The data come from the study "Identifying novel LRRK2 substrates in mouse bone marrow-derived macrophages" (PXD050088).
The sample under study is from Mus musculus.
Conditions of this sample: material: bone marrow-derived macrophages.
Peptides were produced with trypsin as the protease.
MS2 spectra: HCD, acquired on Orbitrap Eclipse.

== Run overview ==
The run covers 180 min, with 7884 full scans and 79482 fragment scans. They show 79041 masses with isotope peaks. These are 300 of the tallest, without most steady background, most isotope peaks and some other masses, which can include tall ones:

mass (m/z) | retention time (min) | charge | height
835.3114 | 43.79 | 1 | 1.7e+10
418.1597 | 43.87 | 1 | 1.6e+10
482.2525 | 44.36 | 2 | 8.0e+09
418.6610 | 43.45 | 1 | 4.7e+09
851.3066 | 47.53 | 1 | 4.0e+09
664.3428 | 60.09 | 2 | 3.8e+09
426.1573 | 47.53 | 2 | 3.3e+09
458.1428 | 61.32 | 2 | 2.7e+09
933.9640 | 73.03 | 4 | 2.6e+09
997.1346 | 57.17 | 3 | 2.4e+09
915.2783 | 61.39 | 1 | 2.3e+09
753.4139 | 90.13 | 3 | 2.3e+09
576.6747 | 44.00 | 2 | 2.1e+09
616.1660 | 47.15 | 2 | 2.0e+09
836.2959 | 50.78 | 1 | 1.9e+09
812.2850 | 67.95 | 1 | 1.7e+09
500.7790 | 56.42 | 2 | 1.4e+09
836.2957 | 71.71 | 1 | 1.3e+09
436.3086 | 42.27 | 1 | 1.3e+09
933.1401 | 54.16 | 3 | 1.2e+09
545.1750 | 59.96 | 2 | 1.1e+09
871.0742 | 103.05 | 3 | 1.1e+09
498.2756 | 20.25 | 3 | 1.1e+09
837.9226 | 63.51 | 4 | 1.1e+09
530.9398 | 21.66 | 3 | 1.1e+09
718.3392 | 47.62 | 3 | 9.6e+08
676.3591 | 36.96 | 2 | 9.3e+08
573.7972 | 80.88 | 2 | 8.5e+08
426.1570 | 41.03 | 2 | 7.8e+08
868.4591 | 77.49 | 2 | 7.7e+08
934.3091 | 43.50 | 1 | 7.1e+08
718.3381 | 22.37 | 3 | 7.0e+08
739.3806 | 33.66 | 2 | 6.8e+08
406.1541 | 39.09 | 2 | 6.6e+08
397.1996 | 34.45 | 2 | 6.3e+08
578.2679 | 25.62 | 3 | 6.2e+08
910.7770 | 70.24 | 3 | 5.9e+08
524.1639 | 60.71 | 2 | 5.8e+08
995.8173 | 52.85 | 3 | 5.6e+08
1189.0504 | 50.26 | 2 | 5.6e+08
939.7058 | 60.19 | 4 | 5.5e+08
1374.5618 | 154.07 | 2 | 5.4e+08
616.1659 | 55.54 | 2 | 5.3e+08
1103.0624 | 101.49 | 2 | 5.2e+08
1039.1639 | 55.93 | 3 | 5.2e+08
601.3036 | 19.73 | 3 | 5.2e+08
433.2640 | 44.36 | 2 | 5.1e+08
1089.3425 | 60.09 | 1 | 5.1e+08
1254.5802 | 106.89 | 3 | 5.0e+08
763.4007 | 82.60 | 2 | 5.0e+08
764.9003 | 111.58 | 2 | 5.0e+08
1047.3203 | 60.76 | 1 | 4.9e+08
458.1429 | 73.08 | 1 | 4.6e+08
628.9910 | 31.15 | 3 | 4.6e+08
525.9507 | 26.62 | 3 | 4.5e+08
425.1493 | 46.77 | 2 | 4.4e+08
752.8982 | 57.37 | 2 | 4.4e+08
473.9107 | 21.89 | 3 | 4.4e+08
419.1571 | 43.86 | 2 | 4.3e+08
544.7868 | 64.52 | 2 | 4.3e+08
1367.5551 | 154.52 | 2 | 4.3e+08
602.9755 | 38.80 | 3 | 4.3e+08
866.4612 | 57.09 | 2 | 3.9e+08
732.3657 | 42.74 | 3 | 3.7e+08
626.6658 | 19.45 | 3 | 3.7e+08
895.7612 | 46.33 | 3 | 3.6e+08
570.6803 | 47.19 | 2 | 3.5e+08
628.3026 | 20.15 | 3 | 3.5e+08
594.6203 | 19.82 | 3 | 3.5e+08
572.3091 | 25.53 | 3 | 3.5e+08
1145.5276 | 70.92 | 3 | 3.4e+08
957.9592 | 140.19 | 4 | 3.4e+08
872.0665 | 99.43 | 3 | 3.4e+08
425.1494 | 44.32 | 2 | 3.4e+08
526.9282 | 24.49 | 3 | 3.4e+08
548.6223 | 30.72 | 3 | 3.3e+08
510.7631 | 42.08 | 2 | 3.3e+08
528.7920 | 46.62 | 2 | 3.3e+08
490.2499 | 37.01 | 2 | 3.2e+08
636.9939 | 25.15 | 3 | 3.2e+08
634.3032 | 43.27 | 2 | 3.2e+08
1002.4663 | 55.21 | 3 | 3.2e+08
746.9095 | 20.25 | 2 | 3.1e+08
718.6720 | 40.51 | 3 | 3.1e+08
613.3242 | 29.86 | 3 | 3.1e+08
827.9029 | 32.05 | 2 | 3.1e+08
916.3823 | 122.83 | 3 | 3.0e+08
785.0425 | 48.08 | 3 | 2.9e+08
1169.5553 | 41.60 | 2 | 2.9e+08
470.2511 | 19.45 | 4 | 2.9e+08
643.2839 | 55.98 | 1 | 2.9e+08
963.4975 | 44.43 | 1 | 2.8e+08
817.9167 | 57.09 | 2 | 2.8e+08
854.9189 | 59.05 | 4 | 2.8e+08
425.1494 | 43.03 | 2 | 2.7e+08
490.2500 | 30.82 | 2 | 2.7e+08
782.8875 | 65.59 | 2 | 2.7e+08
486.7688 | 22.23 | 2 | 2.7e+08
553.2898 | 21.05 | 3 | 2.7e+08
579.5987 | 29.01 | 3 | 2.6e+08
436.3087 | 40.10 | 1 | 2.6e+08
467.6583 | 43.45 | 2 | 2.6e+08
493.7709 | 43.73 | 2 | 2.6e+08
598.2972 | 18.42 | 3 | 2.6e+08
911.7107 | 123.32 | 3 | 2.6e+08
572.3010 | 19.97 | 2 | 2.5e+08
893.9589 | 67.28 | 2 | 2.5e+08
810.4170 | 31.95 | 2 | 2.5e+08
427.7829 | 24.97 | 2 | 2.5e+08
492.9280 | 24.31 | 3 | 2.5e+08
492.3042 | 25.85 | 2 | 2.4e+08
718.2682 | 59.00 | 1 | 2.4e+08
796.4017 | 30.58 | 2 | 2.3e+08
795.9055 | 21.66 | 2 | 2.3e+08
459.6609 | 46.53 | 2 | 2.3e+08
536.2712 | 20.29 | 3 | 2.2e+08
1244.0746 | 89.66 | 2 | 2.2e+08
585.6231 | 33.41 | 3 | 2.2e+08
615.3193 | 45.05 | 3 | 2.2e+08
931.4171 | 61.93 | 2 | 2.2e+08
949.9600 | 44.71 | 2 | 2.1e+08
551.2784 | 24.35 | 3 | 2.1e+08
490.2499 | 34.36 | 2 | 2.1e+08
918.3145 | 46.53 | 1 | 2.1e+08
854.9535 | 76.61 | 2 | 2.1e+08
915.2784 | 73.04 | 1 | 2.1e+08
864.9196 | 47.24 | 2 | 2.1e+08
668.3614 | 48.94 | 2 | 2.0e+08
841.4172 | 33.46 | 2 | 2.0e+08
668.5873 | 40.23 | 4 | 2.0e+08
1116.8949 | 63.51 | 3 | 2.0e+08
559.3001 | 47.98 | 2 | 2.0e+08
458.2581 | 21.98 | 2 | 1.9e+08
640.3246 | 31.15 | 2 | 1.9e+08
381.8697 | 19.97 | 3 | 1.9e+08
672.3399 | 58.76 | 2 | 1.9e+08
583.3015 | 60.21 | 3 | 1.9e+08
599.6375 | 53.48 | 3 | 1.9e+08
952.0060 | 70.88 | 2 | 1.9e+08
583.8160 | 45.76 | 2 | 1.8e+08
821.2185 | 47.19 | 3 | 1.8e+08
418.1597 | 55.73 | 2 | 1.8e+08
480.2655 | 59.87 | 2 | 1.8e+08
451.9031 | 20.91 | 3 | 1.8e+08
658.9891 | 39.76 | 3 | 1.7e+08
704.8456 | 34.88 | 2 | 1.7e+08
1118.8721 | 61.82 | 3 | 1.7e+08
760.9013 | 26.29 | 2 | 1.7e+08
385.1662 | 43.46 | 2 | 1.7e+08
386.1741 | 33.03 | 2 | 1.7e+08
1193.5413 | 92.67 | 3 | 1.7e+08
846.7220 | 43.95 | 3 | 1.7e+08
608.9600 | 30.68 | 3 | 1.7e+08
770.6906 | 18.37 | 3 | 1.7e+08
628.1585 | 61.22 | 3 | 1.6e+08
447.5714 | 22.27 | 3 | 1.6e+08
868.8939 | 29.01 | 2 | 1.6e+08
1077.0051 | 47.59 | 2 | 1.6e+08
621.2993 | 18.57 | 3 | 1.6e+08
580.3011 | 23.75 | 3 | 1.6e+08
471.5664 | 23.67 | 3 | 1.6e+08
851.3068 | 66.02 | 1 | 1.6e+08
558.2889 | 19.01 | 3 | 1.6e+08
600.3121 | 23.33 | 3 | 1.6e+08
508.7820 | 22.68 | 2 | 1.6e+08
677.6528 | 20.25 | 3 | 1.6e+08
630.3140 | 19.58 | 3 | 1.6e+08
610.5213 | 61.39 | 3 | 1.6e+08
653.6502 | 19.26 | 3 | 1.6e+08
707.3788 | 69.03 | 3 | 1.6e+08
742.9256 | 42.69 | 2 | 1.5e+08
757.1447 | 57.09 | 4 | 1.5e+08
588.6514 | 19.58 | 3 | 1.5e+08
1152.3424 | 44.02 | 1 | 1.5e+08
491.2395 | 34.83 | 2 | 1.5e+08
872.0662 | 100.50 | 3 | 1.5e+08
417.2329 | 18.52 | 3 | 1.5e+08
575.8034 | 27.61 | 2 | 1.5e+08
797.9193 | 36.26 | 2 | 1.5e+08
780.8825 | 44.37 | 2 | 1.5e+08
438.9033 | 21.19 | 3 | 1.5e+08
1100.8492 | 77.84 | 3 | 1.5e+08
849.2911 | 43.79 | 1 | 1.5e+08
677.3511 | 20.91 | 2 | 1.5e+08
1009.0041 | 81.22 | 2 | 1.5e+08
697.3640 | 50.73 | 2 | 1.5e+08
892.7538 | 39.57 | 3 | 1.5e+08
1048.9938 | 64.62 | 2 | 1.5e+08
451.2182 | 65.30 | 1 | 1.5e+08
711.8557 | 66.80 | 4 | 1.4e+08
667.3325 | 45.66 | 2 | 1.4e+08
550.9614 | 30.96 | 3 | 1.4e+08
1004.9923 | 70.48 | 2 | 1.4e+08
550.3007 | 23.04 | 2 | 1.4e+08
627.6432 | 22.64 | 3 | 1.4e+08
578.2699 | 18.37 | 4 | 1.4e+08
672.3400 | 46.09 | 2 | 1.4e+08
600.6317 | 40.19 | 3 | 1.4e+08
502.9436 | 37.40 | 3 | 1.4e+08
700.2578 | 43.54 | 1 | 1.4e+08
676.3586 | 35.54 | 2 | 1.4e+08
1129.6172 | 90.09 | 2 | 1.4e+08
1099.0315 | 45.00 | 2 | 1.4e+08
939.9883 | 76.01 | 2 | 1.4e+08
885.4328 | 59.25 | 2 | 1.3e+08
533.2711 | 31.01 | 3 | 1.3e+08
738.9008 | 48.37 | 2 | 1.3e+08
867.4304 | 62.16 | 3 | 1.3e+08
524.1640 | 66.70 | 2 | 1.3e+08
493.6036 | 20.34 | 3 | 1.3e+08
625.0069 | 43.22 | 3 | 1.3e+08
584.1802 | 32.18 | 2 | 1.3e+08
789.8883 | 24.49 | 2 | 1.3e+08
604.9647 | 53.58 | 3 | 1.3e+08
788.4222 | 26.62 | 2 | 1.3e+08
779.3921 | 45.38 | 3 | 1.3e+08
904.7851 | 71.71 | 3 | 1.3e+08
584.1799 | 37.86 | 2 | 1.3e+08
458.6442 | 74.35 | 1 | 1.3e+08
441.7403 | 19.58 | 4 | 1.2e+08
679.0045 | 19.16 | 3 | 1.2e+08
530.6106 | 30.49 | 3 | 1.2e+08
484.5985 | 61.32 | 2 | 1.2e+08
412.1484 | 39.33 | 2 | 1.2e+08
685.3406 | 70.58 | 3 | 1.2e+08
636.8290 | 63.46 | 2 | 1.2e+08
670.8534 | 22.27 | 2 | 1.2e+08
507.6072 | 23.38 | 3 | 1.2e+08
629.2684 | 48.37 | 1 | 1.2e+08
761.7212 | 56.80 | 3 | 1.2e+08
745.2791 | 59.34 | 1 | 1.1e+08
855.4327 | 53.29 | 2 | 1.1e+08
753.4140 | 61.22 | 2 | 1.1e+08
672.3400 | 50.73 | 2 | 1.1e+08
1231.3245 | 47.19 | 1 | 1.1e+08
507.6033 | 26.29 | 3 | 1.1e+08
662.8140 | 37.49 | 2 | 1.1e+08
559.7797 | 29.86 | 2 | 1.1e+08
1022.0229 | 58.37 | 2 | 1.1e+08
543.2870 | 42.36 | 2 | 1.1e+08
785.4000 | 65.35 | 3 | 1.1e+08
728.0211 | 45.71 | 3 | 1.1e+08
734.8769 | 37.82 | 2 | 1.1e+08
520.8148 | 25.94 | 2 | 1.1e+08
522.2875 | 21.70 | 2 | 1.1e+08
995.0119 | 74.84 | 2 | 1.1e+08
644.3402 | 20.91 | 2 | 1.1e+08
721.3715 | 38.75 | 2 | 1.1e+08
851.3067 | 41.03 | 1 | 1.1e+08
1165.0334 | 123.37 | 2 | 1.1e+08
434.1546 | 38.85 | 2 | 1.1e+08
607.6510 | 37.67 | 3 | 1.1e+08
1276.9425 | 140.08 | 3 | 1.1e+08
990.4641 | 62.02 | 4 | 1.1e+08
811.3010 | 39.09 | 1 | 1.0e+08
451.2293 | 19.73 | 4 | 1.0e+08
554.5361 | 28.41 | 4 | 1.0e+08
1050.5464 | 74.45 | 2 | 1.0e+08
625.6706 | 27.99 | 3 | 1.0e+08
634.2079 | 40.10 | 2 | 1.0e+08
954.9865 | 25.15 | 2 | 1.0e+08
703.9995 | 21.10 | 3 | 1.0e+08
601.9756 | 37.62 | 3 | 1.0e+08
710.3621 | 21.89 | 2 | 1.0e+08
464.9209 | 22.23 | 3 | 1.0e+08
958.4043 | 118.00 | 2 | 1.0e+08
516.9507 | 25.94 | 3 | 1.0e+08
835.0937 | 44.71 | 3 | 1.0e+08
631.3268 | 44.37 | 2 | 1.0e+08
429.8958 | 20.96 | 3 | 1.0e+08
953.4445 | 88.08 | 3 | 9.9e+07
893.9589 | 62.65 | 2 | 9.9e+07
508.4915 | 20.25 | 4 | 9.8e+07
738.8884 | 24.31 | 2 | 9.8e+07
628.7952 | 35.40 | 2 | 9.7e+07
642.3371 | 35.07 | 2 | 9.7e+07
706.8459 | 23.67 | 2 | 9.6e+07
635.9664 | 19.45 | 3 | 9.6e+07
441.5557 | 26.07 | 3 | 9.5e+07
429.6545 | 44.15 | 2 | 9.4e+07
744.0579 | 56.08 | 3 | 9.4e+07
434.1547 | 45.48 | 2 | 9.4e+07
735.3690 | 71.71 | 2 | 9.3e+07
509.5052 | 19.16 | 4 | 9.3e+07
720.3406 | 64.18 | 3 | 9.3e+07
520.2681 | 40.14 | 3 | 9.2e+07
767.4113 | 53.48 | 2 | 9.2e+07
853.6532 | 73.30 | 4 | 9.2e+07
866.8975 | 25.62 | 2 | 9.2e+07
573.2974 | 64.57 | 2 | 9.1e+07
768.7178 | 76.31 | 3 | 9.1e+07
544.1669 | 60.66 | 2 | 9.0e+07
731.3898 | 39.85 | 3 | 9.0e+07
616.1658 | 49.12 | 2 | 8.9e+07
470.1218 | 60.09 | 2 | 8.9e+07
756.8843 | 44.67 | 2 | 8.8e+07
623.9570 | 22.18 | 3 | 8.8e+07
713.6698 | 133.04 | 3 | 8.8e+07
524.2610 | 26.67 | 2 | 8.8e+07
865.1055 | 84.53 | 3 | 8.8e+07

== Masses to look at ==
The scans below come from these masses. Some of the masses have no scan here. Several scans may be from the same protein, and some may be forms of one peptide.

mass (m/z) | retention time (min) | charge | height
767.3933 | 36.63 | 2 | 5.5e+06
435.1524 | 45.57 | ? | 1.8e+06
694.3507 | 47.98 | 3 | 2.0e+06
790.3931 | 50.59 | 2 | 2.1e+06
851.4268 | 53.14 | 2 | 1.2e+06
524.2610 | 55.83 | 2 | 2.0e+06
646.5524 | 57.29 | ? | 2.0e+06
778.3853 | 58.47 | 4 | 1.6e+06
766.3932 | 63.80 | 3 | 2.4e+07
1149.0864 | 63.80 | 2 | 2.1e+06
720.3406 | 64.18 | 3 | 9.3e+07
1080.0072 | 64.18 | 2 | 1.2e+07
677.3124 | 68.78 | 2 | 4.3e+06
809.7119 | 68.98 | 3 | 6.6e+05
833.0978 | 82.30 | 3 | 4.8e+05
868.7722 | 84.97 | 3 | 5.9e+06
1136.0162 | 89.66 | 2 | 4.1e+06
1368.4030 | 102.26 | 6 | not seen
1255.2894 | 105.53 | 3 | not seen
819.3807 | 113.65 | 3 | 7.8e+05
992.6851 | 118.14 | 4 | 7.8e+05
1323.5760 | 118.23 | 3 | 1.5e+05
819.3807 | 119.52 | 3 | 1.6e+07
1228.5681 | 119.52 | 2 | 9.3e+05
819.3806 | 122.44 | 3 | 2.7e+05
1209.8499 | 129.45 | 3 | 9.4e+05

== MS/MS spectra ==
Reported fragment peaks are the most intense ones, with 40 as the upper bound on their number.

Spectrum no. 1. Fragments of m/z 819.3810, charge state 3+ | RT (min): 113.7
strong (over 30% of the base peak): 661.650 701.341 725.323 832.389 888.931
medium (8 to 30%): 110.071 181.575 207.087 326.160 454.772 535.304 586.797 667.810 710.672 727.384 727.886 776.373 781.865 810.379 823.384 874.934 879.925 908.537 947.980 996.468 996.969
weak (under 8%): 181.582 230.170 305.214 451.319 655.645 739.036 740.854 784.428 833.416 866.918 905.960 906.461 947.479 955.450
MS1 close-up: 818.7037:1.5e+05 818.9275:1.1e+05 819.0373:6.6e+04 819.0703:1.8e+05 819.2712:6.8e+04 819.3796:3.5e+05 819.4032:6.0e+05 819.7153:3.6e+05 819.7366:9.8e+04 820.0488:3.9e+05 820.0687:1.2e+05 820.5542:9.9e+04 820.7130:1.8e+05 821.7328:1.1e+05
Fragment assignments:
535.304 → b2+ +[TMTpro]-TE
667.810 → b10++
725.323 → b11++ +D
781.865 → b12++ +L
832.389 → b13++ +T
888.931 → b14++ +L
823.384 → b13-H2O++
879.925 → b14-H2O++
110.071 → imm H
305.214 → intact tag
Peptide: [TMTpro]-TEPSGDRDGDDLTLHS[Phospho]FLP
Estimated probability: 0.70
Could also be: [TMTpro]-TEPSGDRDGDDLT[Phospho]LHSFLP 0.20
The peaks do not settle the modification site.
Protein: P-selectin glycoprotein ligand 1 (Selplg, Q62170)

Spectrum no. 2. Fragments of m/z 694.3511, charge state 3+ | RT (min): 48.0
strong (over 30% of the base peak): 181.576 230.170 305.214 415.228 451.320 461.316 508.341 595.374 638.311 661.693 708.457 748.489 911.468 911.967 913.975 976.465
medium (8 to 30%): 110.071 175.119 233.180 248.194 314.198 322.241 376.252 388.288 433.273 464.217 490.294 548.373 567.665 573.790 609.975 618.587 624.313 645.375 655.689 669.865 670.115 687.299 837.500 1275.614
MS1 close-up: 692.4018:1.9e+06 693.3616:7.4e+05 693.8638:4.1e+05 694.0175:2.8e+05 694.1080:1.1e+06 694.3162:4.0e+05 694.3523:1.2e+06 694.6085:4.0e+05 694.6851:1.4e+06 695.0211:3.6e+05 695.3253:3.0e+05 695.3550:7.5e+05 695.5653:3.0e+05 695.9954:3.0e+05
Fragment assignments:
451.320 → y1+ +K[TMTpro]
508.341 → y2+ +G
595.374 → y3+ +S
708.457 → y4+ +L
837.500 → y5+ +E
461.316 → b1+ +[TMTpro]-R
464.217 → b5++
687.299 → b9++
314.198 → b3-H3PO4++
415.228 → b5-H3PO4++
573.790 → b8-H3PO4++
1275.614 → b9-H3PO4+
638.311 → b9-H3PO4++
661.693 → precursor-H3PO4+++
305.214 → intact tag
Peptide: [TMTpro]-RPS[Phospho]SDSTEELSGK[TMTpro]
Estimated probability: 0.90
Could also be: [TMTpro]-RPSS[Phospho]DSTEELSGK[TMTpro] 0.10
The peaks do not settle the modification site.
Protein: MICAL-like protein 2 (Micall2, Q3TN34)

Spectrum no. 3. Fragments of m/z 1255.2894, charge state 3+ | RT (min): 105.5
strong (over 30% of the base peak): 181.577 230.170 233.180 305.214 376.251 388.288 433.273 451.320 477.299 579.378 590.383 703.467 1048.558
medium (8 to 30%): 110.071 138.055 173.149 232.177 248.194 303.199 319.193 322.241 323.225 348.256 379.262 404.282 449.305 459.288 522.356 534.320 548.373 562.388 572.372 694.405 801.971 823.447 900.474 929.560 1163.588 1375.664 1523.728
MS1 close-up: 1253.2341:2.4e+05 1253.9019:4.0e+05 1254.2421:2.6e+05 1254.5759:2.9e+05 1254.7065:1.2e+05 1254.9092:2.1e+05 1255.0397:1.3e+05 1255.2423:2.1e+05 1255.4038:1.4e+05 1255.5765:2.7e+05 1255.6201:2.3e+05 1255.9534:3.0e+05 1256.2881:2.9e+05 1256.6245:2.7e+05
Fragment assignments:
579.378 → y2+ +K[TMTpro]Q
694.405 → y3+ +D
823.447 → y4+ +E
1048.558 → y6+ +PQ
1163.588 → y7+ +D
1375.664 → y9+ +PD
376.251 → b1+ +[TMTpro]-A
477.299 → b2+ +T
590.383 → b3+ +L
703.467 → b4+ +L
929.560 → b6+ +PE
459.288 → b2-H2O+
572.372 → b3-H2O+
801.971 → b10-H3PO4++
348.256 → a1+
449.305 → a2+
562.388 → a3+
305.214 → intact tag
Peptide: [TMTpro]-ATLLPEGDK[TMTpro]S[Phospho]PEEADFPDDPQEDK[TMTpro]Q
Estimated probability: 0.99
Could also be: none
Protein: Proline-rich protein 15 (Prr15, Q9D1T5)

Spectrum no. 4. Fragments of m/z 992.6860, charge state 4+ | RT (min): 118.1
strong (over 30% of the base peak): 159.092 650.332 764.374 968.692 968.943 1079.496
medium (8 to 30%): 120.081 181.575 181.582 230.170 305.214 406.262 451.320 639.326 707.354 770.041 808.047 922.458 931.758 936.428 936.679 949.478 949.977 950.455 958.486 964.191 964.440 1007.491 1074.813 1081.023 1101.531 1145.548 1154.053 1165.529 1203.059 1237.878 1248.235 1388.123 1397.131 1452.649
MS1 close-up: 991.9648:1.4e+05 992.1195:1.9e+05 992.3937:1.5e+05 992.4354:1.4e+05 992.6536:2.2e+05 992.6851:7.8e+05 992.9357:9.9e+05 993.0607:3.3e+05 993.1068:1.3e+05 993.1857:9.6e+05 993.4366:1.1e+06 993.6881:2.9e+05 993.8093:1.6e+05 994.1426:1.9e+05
Fragment assignments:
406.262 → b1+ +[TMTpro]-T
650.332 → b3+ +ED
707.354 → b4+ +G
764.374 → b5+ +G
950.455 → b6+ +W
1079.496 → b7+ +E
922.458 → a6+
120.081 → imm F
159.092 → imm W
305.214 → intact tag
Peptide: [TMTpro]-TEDGGWEWSDDEFDEESEEGRAAISQLRS[Phospho]PR
Estimated probability: 0.35
Could also be: [TMTpro]-TEDGGWEWS[Phospho]DDEFDEESEEGRAAISQLRSPR 0.10; [TMTpro]-TEDGGWEWSDDEFDEESEEGRAAIS[Phospho]QLRSPR 0.10; [TMTpro]-TEDGGWEWSDDEFDEES[Phospho]EEGRAAISQLRSPR 0.05
The peaks do not settle the modification site.
Protein: Serine/threonine-protein kinase OSR1 (Oxsr1, Q6P9R2), if the peptide is right

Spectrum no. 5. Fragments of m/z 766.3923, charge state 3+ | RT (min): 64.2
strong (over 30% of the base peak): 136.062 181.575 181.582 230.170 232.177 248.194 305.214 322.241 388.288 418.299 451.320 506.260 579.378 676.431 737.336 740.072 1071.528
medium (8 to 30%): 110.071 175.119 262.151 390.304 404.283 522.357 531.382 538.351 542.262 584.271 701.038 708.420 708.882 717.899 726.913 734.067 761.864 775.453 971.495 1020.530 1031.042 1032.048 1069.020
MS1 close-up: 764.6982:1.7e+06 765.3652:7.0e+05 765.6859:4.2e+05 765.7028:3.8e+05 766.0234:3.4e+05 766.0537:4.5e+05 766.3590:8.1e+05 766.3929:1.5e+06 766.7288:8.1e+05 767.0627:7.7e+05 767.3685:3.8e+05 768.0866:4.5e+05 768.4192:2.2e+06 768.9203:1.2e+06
Fragment assignments:
451.320 → y1+ +K[TMTpro]
522.357 → y2+ +A
579.378 → y3+ +G
708.420 → y4+ +E
761.864 → y10++
418.299 → b1+ +[TMTpro]-I
531.382 → b2+ +I
775.453 → b4+ +ED
390.304 → a1+
305.214 → intact tag
Peptide: [TMTpro]-IIEDNEY[Phospho]TAREGAK[TMTpro]
Estimated probability: 0.45
Could also be: [TMTpro]-LIEDNEY[Phospho]TAREGAK[TMTpro] 0.45; [TMTpro]-IIEDNEYT[Phospho]AREGAK[TMTpro] 0.05
Protein: Tyrosine-protein kinase HCK (Hck, P08103) (or a close relative)

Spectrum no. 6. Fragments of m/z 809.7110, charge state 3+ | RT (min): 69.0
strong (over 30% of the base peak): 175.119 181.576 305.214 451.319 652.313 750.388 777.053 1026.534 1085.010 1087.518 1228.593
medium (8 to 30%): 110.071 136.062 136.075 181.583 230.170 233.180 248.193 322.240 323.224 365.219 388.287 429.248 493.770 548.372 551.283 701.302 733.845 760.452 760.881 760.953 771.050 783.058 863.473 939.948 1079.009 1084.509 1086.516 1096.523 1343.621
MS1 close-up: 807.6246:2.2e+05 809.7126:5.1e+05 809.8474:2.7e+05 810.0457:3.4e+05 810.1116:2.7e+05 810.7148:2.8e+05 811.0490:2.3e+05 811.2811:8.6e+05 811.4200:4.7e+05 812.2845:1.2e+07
Fragment assignments:
175.119 → y1+ +R
750.388 → y6+
863.473 → y7+ +I
1026.534 → y8+ +Y
1228.593 → y10+ +SD
1343.621 → y11+ +D
1084.509 → b6+
701.302 → b9++ +DSD
365.219 → b4-H3PO4++
429.248 → b5-H3PO4++
493.770 → b6-H3PO4++
551.283 → b7-H3PO4++
652.313 → b9-H3PO4++
733.845 → b10-H3PO4++
939.948 → b14-H3PO4++
777.053 → precursor-H3PO4+++
136.075 → imm Y
305.214 → intact tag
Peptide: [TMTpro]-RAQS[Phospho]QEDSDYINANYIR
Estimated probability: 0.99
Could also be: none
Protein: Tyrosine-protein phosphatase non-receptor type 7 (Ptpn7, Q8BUM3)

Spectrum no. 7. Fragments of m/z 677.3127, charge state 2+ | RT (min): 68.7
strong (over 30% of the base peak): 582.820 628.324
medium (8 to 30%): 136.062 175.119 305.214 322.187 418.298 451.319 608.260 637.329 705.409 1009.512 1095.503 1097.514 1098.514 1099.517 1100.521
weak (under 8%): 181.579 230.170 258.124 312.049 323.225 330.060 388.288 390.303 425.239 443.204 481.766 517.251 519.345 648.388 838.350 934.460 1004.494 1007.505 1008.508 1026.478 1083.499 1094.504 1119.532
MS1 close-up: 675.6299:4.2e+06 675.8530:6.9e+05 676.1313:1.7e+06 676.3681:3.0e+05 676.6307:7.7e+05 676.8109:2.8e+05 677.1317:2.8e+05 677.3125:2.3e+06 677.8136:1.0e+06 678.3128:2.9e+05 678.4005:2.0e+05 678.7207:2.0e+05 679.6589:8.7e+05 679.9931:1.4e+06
Fragment assignments:
175.119 → y1+ +R
322.187 → y2+ +F
418.298 → b1+ +[TMTpro]-L
519.345 → b2+ +T
648.388 → b3+ +E
705.409 → b4+ +G
608.260 → y5-H3PO4+
838.350 → y7-H3PO4+
934.460 → b6-H3PO4+
390.303 → a1+
628.324 → precursor-H3PO4++
305.214 → intact tag
Peptide: [TMTpro]-LTEGC[Carbamidomethyl]S[Phospho]FR
Estimated probability: 0.99
Could also be: none
Protein: Small ribosomal subunit protein eS27 (Rps27, Q6ZWU9) (or a close relative)

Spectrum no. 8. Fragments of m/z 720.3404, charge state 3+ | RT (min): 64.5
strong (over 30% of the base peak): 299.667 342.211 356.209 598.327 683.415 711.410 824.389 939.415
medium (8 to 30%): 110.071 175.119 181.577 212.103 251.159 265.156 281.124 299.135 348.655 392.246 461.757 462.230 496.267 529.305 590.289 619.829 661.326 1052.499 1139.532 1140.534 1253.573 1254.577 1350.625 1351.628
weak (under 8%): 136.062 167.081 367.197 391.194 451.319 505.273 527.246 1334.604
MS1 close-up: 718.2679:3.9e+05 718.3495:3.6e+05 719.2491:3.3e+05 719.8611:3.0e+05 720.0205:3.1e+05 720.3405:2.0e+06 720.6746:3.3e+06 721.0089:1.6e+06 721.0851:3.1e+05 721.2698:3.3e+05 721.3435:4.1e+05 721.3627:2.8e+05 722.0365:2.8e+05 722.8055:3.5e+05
Fragment assignments:
175.119 → y1+ +R
391.194 → y3+ +SE
462.230 → y4+ +A
590.289 → y5+ +Q
661.326 → y6+ +A
824.389 → y7+ +Y
939.415 → y8+ +D
1052.499 → y9+ +L
1139.532 → y10+ +S
1253.573 → y11+ +N
1350.625 → y12+ +P
392.246 → b1+ +[TMTpro]-S
529.305 → b2+ +H
265.156 → b2++
348.655 → b3++ +S[Phospho]
598.327 → b3-H3PO4+
299.667 → b3-H3PO4++
711.410 → b4-H3PO4+
356.209 → b4-H3PO4++
461.757 → b6-H3PO4++
505.273 → b7-H3PO4++
212.103 → int(PN)
281.124 → int(PNS-H2O)
299.135 → int(PNS)
527.246 → int(PNSLD)
110.071 → imm H
1140.534 → y10+ isotope
1254.577 → y11+ isotope
Peptide: [TMTpro]-SHS[Phospho]LPNSLDYAQASER
Estimated probability: 0.99
Could also be: none
Protein: Regulator of microtubule dynamics protein 3 (Rmdn3, Q3UJU9)

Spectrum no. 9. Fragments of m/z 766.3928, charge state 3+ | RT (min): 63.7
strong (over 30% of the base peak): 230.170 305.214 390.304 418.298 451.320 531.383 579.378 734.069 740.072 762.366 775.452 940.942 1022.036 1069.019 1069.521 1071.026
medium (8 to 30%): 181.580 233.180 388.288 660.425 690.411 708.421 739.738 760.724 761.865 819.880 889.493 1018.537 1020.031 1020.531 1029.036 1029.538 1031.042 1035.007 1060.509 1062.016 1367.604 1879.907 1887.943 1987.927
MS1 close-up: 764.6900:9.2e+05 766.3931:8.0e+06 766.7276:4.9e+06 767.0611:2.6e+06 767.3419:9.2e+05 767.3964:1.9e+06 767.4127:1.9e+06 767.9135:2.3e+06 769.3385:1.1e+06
Fragment assignments:
451.320 → y1+ +K[TMTpro]
579.378 → y3+ +GA
708.421 → y4+ +E
761.865 → y10++
418.298 → b1+ +[TMTpro]-I
531.383 → b2+ +I
660.425 → b3+ +E
775.452 → b4+ +D
889.493 → b5+ +N
1018.537 → b6+ +E
690.411 → y4-H2O+
390.304 → a1+
760.724 → precursor-NH3+++
305.214 → intact tag
762.366 → y10++ isotope
Peptide: [TMTpro]-IIEDNEY[Phospho]TAREGAK[TMTpro]
Estimated probability: 0.40
Could also be: [TMTpro]-LIEDNEY[Phospho]TAREGAK[TMTpro] 0.40; [TMTpro]-IIEDNEYT[Phospho]AREGAK[TMTpro] 0.20
Protein: Tyrosine-protein kinase HCK (Hck, P08103) (or a close relative)

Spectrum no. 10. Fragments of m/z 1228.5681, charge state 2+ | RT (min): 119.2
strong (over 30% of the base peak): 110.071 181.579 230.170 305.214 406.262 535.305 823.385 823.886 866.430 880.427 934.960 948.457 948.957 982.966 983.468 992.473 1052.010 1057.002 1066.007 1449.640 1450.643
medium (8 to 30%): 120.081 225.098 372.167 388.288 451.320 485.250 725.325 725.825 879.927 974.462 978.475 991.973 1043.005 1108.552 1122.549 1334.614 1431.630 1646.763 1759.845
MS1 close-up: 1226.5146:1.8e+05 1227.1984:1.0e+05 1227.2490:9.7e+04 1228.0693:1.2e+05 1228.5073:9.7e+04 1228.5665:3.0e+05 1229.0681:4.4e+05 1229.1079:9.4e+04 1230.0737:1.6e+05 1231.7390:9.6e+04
Fragment assignments:
406.262 → b1+ +[TMTpro]-T
535.305 → b2+ +E
1334.614 → b10+
1449.640 → b11+ +D
725.325 → b11++
1431.630 → b11-H2O+
823.385 → b13-H3PO4++
879.927 → b14-H3PO4++
948.457 → b15-H3PO4++
991.973 → b16-H3PO4++
372.167 → int(HSF)
485.250 → int(LHSF)
110.071 → imm H
120.081 → imm F
305.214 → intact tag
725.825 → b11++ isotope
823.886 → b13-H3PO4++ isotope
880.427 → b14-H3PO4++ isotope
1450.643 → b11+ isotope
Peptide: [TMTpro]-TEPSGDRDGDDLT[Phospho]LHSFLP
Estimated probability: 0.90
Could also be: none
Protein: P-selectin glycoprotein ligand 1 (Selplg, Q62170)

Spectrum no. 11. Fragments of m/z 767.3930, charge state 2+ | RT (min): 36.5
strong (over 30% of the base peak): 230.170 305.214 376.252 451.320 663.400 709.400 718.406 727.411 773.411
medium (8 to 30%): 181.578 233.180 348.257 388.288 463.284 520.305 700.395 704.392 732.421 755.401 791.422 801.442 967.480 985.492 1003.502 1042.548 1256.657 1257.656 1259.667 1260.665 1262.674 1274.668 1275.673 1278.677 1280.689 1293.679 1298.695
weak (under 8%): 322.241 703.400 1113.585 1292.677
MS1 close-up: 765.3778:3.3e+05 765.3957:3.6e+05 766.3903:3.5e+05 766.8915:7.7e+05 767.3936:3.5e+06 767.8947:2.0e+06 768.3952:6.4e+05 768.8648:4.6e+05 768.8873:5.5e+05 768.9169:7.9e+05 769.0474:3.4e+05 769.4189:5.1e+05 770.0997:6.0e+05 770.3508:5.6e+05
Fragment assignments:
451.320 → y1+ +K[TMTpro]
663.400 → y3+ +PD
376.252 → b1+ +[TMTpro]-A
463.284 → b2+ +S
520.305 → b3+ +G
704.392 → b5+ +PS
732.421 → y4-H3PO4+
773.411 → b6-H3PO4+
985.492 → b8-H3PO4+
348.257 → a1+
718.406 → precursor-H3PO4++
305.214 → intact tag
Peptide: [TMTpro]-ASGPSS[Phospho]PDK[TMTpro]
Estimated probability: 0.99
Could also be: none
Protein: Trinucleotide repeat-containing gene 18 protein (Tnrc18, Q80WC3)

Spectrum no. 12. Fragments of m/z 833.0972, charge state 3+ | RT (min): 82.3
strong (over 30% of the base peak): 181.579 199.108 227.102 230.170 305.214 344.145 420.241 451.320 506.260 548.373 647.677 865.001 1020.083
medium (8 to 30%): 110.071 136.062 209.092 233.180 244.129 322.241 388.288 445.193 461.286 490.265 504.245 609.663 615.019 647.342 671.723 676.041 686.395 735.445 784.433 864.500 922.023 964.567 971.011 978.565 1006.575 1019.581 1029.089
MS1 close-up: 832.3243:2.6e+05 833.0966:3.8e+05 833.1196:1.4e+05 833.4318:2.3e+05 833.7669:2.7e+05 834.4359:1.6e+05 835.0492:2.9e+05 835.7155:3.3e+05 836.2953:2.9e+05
Fragment assignments:
451.320 → y1+ +K[TMTpro]
548.373 → y2+ +P
971.011 → y15++
305.214 → intact tag
Peptide: [Acetyl]-MPQGTDVLGSLTFGMLQMPK[TMTpro]
Estimated probability: 0.60
Could also be: none
Protein: Innate immunity activator (Inava, G3X9Z8), if the peptide is right

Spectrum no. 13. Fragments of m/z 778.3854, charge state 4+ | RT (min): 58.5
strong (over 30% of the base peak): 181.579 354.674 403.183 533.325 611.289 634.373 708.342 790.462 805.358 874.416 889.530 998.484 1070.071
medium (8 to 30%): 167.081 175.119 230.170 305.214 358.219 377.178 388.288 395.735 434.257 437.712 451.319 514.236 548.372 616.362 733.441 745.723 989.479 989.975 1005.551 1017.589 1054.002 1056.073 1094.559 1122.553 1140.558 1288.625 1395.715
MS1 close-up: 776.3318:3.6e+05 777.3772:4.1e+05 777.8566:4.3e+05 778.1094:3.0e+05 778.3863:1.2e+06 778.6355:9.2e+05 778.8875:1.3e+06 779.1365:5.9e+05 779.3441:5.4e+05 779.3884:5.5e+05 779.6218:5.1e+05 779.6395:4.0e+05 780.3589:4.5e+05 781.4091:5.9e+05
Fragment assignments:
175.119 → y1+ +R
377.178 → y3+ +SD
514.236 → y4+ +H
611.289 → y5+ +P
708.342 → y6+ +P
354.674 → y6++
434.257 → b1+ +[TMTpro]-E
533.325 → b2+ +V
634.373 → b3+ +T
733.441 → b4+ +V
790.462 → b5+ +G
889.530 → b6+ +V
1017.589 → b7+ +Q
1005.551 → b16++
1070.071 → b17++ +E
874.416 → y8-H3PO4+
437.712 → y8-H3PO4++
998.484 → y18-H3PO4++
1140.558 → y21-H3PO4++
616.362 → b3-H2O+
305.214 → intact tag
Peptide: [TMTpro]-EVTVGVQPQVRPETGQEPS[Phospho]PPHSDR
Estimated probability: 0.99
Could also be: none
Protein: Proline-rich protein 15 (Prr15, Q9D1T5)

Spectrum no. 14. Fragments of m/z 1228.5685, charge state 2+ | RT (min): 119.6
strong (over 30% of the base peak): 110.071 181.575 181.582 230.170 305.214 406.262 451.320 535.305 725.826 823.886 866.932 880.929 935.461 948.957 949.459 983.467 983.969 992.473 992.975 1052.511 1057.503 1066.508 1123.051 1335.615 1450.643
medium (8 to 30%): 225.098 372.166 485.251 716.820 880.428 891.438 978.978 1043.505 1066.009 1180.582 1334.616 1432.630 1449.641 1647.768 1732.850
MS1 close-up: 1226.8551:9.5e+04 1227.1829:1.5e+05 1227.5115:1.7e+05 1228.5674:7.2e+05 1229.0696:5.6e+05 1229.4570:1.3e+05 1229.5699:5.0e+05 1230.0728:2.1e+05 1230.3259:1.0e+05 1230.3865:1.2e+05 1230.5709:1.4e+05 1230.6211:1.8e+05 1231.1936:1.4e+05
The same precursor as scan 10 and at about the same time. A modification may sit on another residue here, which would move the fragments between the two sites. Shared peaks include that scan's b1+, b2+, b10+ and b11+.
Fragment assignments:
406.262 → b1+ +[TMTpro]-T
535.305 → b2+ +E
891.438 → b6+
1334.616 → b10+
1449.641 → b11+ +D
948.957 → b15-NH3++
110.071 → imm H
305.214 → intact tag
949.459 → b15-NH3++ isotope
1335.615 → b10+ isotope
Peptide: [TMTpro]-TEPSGDRDGDDLTLHS[Phospho]FLP
Estimated probability: 0.55
Could also be: [TMTpro]-TEPSGDRDGDDLT[Phospho]LHSFLP 0.35
The peaks do not settle the modification site.
Protein: P-selectin glycoprotein ligand 1 (Selplg, Q62170)

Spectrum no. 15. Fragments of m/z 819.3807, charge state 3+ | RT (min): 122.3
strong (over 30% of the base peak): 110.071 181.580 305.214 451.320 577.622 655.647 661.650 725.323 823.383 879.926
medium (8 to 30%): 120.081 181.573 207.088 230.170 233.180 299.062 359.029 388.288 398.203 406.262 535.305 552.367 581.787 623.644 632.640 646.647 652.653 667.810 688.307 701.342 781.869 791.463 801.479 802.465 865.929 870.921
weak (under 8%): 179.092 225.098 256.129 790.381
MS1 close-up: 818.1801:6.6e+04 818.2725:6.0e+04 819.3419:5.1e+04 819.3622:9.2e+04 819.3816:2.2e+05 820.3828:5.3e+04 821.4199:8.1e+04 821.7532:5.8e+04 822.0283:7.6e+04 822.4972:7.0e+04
The same neutral mass as scan 10, in a different charge state, but 3 min later. Recurring here: scan 10's b1+, b2+ and b11++.
Fragment assignments:
406.262 → b1+ +[TMTpro]-T
535.305 → b2+ +E
581.787 → b8++
667.810 → b10++ +GD
725.323 → b11++ +D
781.869 → b12++ +L
823.383 → b13-H3PO4++
879.926 → b14-H3PO4++
110.071 → imm H
120.081 → imm F
305.214 → intact tag
Peptide: [TMTpro]-TEPSGDRDGDDLT[Phospho]LHSFLP
Estimated probability: 0.85
Could also be: none
Protein: P-selectin glycoprotein ligand 1 (Selplg, Q62170)

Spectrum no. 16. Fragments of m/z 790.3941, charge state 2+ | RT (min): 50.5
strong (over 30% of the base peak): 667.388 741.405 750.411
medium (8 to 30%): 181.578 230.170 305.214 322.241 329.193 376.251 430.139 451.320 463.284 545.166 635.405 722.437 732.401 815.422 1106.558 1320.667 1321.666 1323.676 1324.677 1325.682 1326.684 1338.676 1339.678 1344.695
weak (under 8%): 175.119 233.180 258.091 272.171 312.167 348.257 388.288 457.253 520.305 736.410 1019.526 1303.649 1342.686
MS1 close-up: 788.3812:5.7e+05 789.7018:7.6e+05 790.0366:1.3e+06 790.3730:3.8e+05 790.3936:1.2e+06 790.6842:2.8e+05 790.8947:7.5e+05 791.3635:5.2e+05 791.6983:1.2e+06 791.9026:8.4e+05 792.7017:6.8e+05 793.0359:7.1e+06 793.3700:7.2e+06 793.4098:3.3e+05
Fragment assignments:
175.119 → y1+ +R
272.171 → y2+ +P
329.193 → y3+ +G
457.253 → y4+ +Q
667.388 → y6+ +PL
376.251 → b1+ +[TMTpro]-A
463.284 → b2+ +S
520.305 → b3+ +G
312.167 → y3-NH3+
736.410 → y7-H3PO4+
1019.526 → y10-H3PO4+
1106.558 → y11-H3PO4+
815.422 → b6-H3PO4+
348.257 → a1+
741.405 → precursor-H3PO4++
305.214 → intact tag
Peptide: [TMTpro]-ASGPES[Phospho]PLQGPR
Estimated probability: 0.99
Could also be: none
Protein: Histone-lysine N-methyltransferase 2B (Kmt2b, O08550)

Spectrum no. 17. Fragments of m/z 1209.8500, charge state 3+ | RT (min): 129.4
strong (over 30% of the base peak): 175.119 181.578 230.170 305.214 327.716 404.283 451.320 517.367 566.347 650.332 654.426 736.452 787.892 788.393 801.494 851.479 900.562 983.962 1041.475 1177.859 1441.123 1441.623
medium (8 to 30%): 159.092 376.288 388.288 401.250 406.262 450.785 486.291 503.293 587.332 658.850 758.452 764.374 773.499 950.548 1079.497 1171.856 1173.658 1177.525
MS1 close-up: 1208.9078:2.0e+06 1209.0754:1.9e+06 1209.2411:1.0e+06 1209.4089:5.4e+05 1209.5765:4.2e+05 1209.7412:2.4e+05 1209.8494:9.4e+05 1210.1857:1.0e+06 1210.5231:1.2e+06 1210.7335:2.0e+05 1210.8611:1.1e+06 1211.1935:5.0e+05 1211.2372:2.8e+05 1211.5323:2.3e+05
Fragment assignments:
175.119 → y1+ +R
503.293 → y4+ +SQL
758.452 → y7+ +AAI
486.291 → y9++ +GR
658.850 → y12++ +SEE
787.892 → y14++ +EE
406.262 → b1+ +[TMTpro]-T
650.332 → b3+ +ED
764.374 → b5+ +GG
1079.497 → b7+ +WE
159.092 → imm W
305.214 → intact tag
788.393 → y14++ isotope
Peptide: [TMTpro]-TEDGGWEWS[Phospho]DDEFDEESEEGRAAISQLR
Estimated probability: 0.90
Could also be: none
Protein: Serine/threonine-protein kinase OSR1 (Oxsr1, Q6P9R2)

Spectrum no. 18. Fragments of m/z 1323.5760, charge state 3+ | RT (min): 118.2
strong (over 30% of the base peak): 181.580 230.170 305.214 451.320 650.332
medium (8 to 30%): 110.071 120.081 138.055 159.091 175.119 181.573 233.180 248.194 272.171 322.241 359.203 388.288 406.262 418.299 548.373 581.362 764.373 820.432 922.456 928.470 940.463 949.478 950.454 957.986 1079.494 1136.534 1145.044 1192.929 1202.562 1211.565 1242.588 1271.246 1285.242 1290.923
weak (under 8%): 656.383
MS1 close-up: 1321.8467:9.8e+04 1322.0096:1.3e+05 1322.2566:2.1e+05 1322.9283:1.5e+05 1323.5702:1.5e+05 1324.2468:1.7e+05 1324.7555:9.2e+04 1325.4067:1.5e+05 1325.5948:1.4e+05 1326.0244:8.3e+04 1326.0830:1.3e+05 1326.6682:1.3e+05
Fragment assignments:
175.119 → y1+ +R
272.171 → y2+ +P
359.203 → y3+ +S
656.383 → y12++
957.986 → y17++
406.262 → b1+ +[TMTpro]-T
650.332 → b3+ +ED
764.373 → b5+ +GG
950.454 → b6+ +W
1079.494 → b7+ +E
820.432 → y15-NH3++
949.478 → y17-NH3++
1145.044 → y20-NH3++
1202.562 → y21-NH3++
922.456 → a6+
120.081 → imm F
159.091 → imm W
305.214 → intact tag
Peptide: [TMTpro]-TEDGGWEWS[Phospho]DDEFDEESEEGRAAISQLRSPR via the M+1 peak
Estimated probability: 0.85
Could also be: none
Protein: Serine/threonine-protein kinase OSR1 (Oxsr1, Q6P9R2)

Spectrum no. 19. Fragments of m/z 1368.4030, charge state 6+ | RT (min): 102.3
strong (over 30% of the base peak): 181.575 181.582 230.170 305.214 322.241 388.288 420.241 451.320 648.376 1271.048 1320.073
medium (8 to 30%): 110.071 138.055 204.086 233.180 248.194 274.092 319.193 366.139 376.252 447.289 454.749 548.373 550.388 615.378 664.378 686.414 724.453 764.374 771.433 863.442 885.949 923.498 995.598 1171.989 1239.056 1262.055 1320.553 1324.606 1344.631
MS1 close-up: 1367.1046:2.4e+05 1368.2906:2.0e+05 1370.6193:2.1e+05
Fragment assignments: nothing assigned
Peptide: unidentified

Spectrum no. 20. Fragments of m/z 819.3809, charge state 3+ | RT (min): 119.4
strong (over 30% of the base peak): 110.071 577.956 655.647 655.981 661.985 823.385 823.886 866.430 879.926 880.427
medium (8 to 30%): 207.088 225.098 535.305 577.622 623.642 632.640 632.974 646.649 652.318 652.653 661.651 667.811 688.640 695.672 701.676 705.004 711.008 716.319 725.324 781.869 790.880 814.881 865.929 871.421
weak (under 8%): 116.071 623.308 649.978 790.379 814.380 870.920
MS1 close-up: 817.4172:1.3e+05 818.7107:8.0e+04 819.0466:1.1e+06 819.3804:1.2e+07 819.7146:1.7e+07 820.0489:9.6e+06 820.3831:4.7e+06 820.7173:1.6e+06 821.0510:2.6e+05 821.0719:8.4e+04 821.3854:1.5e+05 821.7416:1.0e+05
The same precursor as scan 15, but 3 min earlier. Recurring here: scan 15's b2+, b10++, b11++ and b12++.
Fragment assignments:
116.071 → y1+ +P
535.305 → b2+ +[TMTpro]-TE
667.811 → b10++
725.324 → b11++ +D
781.869 → b12++ +L
716.319 → b11-H2O++
823.385 → b13-H3PO4++
879.926 → b14-H3PO4++
110.071 → imm H
823.886 → b13-H3PO4++ isotope
880.427 → b14-H3PO4++ isotope
Peptide: [TMTpro]-TEPSGDRDGDDLT[Phospho]LHSFLP
Estimated probability: 0.85
Could also be: none
Protein: P-selectin glycoprotein ligand 1 (Selplg, Q62170)

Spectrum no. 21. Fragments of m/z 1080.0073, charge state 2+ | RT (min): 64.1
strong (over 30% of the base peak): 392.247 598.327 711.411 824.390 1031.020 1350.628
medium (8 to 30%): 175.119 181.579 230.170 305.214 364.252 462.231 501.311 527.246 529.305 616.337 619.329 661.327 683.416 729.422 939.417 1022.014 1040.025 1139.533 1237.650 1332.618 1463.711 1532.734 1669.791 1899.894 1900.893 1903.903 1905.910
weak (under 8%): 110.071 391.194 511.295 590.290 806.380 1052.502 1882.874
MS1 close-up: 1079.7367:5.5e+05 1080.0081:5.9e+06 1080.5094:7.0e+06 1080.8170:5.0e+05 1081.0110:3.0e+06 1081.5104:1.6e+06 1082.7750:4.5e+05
Same neutral mass as scan 8, at another charge and at about the same time. The peaks in common include that scan's y4+, y5+, y6+, y7+, y8+, y9+, y10+ and y12+.
Fragment assignments:
175.119 → y1+ +R
391.194 → y3+ +SE
462.231 → y4+ +A
590.290 → y5+ +Q
661.327 → y6+ +A
824.390 → y7+ +Y
939.417 → y8+ +D
1052.502 → y9+ +L
1139.533 → y10+ +S
1350.628 → y12+ +PN
1463.711 → y13+ +L
392.247 → b1+ +[TMTpro]-S
529.305 → b2+ +H
806.380 → y7-H2O+
1332.618 → y12-H2O+
1532.734 → y14-H3PO4+
1669.791 → y15-H3PO4+
511.295 → b2-H2O+
598.327 → b3-H3PO4+
711.411 → b4-H3PO4+
1237.650 → b9-H3PO4+
619.329 → b9-H3PO4++
364.252 → a1+
501.311 → a2+
1031.020 → precursor-H3PO4++
527.246 → int(PNSLD)
110.071 → imm H
305.214 → intact tag
Peptide: [TMTpro]-SHS[Phospho]LPNSLDYAQASER
Estimated probability: 0.98
Could also be: none
Protein: Regulator of microtubule dynamics protein 3 (Rmdn3, Q3UJU9)

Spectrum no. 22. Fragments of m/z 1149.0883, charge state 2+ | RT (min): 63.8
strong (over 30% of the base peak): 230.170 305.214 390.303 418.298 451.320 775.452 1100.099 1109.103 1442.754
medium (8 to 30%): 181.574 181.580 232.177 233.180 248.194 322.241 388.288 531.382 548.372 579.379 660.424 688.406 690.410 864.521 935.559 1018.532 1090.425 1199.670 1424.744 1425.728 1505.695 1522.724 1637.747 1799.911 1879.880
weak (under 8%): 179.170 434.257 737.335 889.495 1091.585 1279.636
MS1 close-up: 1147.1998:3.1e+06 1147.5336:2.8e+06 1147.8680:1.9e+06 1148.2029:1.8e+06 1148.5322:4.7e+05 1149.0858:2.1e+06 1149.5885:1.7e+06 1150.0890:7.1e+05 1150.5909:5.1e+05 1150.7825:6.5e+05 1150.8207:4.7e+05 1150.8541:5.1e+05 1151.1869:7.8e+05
Fragment assignments:
451.320 → y1+ +K[TMTpro]
579.379 → y3+ +GA
864.521 → y5+ +RE
935.559 → y6+ +A
1279.636 → y8+ +Y[Phospho]T
1522.724 → y10+ +NE
1637.747 → y11+ +D
1879.880 → y13+ +IE
418.298 → b1+ +[TMTpro]-I
531.382 → b2+ +I
660.424 → b3+ +E
775.452 → b4+ +D
889.495 → b5+ +N
1018.532 → b6+ +E
690.410 → y4-H2O+
1505.695 → y10-NH3+
390.303 → a1+
1100.099 → precursor-H3PO4++
305.214 → intact tag
Peptide: [TMTpro]-IIEDNEY[Phospho]TAREGAK[TMTpro]
Estimated probability: 0.40
Could also be: [TMTpro]-LIEDNEY[Phospho]TAREGAK[TMTpro] 0.40; [TMTpro]-IIEDNEYT[Phospho]AREGAK[TMTpro] 0.20
Protein: Tyrosine-protein kinase HCK (Hck, P08103) (or a close relative)

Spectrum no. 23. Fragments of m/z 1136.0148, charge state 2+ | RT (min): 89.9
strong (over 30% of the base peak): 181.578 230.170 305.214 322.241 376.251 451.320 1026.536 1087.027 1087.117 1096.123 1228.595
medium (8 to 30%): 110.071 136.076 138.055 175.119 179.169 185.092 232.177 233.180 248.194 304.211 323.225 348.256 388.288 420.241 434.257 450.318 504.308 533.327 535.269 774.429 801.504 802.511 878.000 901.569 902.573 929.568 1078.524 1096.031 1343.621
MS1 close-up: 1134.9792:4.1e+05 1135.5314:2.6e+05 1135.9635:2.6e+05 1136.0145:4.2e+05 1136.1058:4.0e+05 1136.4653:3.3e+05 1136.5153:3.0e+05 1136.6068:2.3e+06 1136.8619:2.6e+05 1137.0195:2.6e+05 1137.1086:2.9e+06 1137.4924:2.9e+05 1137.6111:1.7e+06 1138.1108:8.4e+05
Against scan 6, the neutral mass is about 156.10 Da lighter. The peaks in common include that scan's y1+, y8+, y10+ and y11+.
Fragment assignments:
175.119 → y1+ +R
1026.536 → y8+
1228.595 → y10+ +SD
1343.621 → y11+ +D
376.251 → b1+ +[TMTpro]-A
504.308 → b2+ +Q
348.256 → a1+
1087.027 → precursor-H3PO4++
136.076 → imm Y
305.214 → intact tag
Peptide: [TMTpro]-AQS[Phospho]QEDSDYINANYIR
Estimated probability: 0.90
Could also be: none
Protein: Tyrosine-protein phosphatase non-receptor type 7 (Ptpn7, Q8BUM3)

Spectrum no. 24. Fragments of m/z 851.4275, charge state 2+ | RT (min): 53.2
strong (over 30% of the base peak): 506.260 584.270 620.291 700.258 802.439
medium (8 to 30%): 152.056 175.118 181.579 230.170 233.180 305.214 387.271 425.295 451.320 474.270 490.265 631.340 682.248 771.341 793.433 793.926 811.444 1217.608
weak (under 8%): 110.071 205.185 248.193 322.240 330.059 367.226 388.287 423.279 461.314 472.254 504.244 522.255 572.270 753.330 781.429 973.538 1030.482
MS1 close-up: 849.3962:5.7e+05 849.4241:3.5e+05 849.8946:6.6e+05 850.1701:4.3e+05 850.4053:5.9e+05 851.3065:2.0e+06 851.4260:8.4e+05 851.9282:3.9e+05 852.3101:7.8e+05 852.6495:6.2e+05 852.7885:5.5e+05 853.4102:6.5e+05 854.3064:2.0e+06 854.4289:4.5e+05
Fragment assignments:
175.118 → y1+ +R
387.271 → y3+ +VI
631.340 → y5+ +ED
461.314 → b1+ +[TMTpro]-R
1030.482 → y9-H3PO4+
973.538 → b6-H3PO4+
1217.608 → b8-H3PO4+
802.439 → precursor-H3PO4++
305.214 → intact tag
Peptide: [TMTpro]-RLSQS[Phospho]DEDVIR
Estimated probability: 0.70
Could also be: [TMTpro]-RLS[Phospho]QSDEDVIR 0.30
The peaks do not settle the modification site.
Protein: WD repeat-containing protein 26 (Wdr26, Q8C6G8)

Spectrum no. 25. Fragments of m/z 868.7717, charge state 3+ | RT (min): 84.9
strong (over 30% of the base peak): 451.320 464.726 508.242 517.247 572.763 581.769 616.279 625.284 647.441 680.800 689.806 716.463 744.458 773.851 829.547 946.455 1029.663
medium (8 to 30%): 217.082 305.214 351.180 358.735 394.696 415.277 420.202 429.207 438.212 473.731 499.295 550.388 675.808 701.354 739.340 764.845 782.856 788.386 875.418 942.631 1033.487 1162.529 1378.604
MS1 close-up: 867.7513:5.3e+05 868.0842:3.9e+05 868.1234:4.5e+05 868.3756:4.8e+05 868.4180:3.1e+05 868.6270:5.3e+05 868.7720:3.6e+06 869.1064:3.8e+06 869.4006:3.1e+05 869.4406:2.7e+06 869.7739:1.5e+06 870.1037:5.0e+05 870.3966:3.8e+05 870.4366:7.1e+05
Fragment assignments:
451.320 → y1+ +K[TMTpro]
550.388 → y2+ +V
647.441 → y3+ +P
499.295 → b2+ +[TMTpro]-GH
701.354 → b4+ +SD
351.180 → b4++
788.386 → b5+ +S
394.696 → b5++
875.418 → b6+ +S
438.212 → b6++
946.455 → b7+ +A
473.731 → b7++
1033.487 → b8+ +S
517.247 → b8++
1162.529 → b9+ +E
581.769 → b9++
625.284 → b10++ +S
1378.604 → b11+ +E
689.806 → b11++
739.340 → b12++ +V
782.856 → b13++ +S
716.463 → y4-H3PO4+
358.735 → y4-H3PO4++
829.547 → y5-H3PO4+
415.277 → y5-H3PO4++
942.631 → y6-H3PO4+
1029.663 → y7-H3PO4+
429.207 → b6-H2O++
464.726 → b7-H2O++
508.242 → b8-H2O++
572.763 → b9-H2O++
616.279 → b10-H2O++
680.800 → b11-H2O++
773.851 → b13-H2O++
217.082 → int(SE)
305.214 → intact tag
Peptide: [TMTpro]-GHSDSSASESEVSLLS[Phospho]PVK[TMTpro]
Estimated probability: 0.99
Could also be: none
Protein: Serine/threonine-protein phosphatase 4 regulatory subunit 2 (Ppp4r2, Q0VGB7)

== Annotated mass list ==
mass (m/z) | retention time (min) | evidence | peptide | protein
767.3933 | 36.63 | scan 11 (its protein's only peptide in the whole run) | [TMTpro]-ASGPSS[Phospho]PDK[TMTpro] | Tnrc18 (rests on one peptide)
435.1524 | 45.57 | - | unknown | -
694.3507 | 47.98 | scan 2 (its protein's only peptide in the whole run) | [TMTpro]-RPS[Phospho]SDSTEELSGK[TMTpro] (site uncertain) | Micall2 (rests on one peptide)
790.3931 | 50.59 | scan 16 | [TMTpro]-ASGPES[Phospho]PLQGPR | Kmt2b
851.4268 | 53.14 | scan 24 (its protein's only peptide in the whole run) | [TMTpro]-RLSQS[Phospho]DEDVIR (site uncertain) | Wdr26 (rests on one peptide)
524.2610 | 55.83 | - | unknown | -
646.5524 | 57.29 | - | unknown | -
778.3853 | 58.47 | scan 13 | [TMTpro]-EVTVGVQPQVRPETGQEPS[Phospho]PPHSDR | Prr15
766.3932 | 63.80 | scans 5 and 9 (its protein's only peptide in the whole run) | [TMTpro]-IIEDNEY[Phospho]TAREGAK[TMTpro] (site uncertain) | Hck (or a close relative) (rests on one peptide)
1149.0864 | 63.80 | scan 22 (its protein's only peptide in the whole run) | [TMTpro]-IIEDNEY[Phospho]TAREGAK[TMTpro] (site uncertain) | Hck (or a close relative) (rests on one peptide)
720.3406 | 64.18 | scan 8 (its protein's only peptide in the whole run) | [TMTpro]-SHS[Phospho]LPNSLDYAQASER | Rmdn3 (rests on one peptide)
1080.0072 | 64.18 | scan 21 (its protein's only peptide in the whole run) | [TMTpro]-SHS[Phospho]LPNSLDYAQASER | Rmdn3 (rests on one peptide)
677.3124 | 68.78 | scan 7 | [TMTpro]-LTEGC[Carbamidomethyl]S[Phospho]FR | Rps27 (or a close relative)
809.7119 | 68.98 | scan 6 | [TMTpro]-RAQS[Phospho]QEDSDYINANYIR | Ptpn7
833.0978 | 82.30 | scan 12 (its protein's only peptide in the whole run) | [Acetyl]-MPQGTDVLGSLTFGMLQMPK[TMTpro] (uncertain) | Inava, if the peptide is right (rests on one peptide)
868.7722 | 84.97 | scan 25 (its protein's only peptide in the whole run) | [TMTpro]-GHSDSSASESEVSLLS[Phospho]PVK[TMTpro] | Ppp4r2 (rests on one peptide)
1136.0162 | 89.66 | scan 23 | [TMTpro]-AQS[Phospho]QEDSDYINANYIR | Ptpn7
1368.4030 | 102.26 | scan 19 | unknown | -
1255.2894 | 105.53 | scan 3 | [TMTpro]-ATLLPEGDK[TMTpro]S[Phospho]PEEADFPDDPQEDK[TMTpro]Q | Prr15
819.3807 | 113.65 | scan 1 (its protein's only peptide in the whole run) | [TMTpro]-TEPSGDRDGDDLTLHS[Phospho]FLP (site uncertain) | Selplg (rests on one peptide)
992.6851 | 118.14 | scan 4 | [TMTpro]-TEDGGWEWSDDEFDEESEEGRAAISQLRS[Phospho]PR (only a guess) | Oxsr1, if the peptide is right
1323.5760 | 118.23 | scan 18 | [TMTpro]-TEDGGWEWS[Phospho]DDEFDEESEEGRAAISQLRSPR via the M+1 peak | Oxsr1
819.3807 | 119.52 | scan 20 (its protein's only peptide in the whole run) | [TMTpro]-TEPSGDRDGDDLT[Phospho]LHSFLP | Selplg (rests on one peptide)
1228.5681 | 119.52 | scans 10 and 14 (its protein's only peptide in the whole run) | [TMTpro]-TEPSGDRDGDDLT[Phospho]LHSFLP | Selplg (rests on one peptide)
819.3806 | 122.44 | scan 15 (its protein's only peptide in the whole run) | [TMTpro]-TEPSGDRDGDDLT[Phospho]LHSFLP | Selplg (rests on one peptide)
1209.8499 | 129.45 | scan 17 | [TMTpro]-TEDGGWEWS[Phospho]DDEFDEESEEGRAAISQLR | Oxsr1

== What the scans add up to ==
- Scans 3 and 13: 2 peptides of Proline-rich protein 15 (Prr15, Q9D1T5). These scans cover residues 21-45 and 98-122 of its 122 residues.
- Scans 6 and 23: 2 peptides of Tyrosine-protein phosphatase non-receptor type 7 (Ptpn7, Q8BUM3). These scans cover residues 140-156 of its 359 residues.
- Scans 17 and 18: 2 peptides of Serine/threonine-protein kinase OSR1 (Oxsr1, Q6P9R2). These scans cover residues 331-361 of its 527 residues. Scan 4 may belong here too.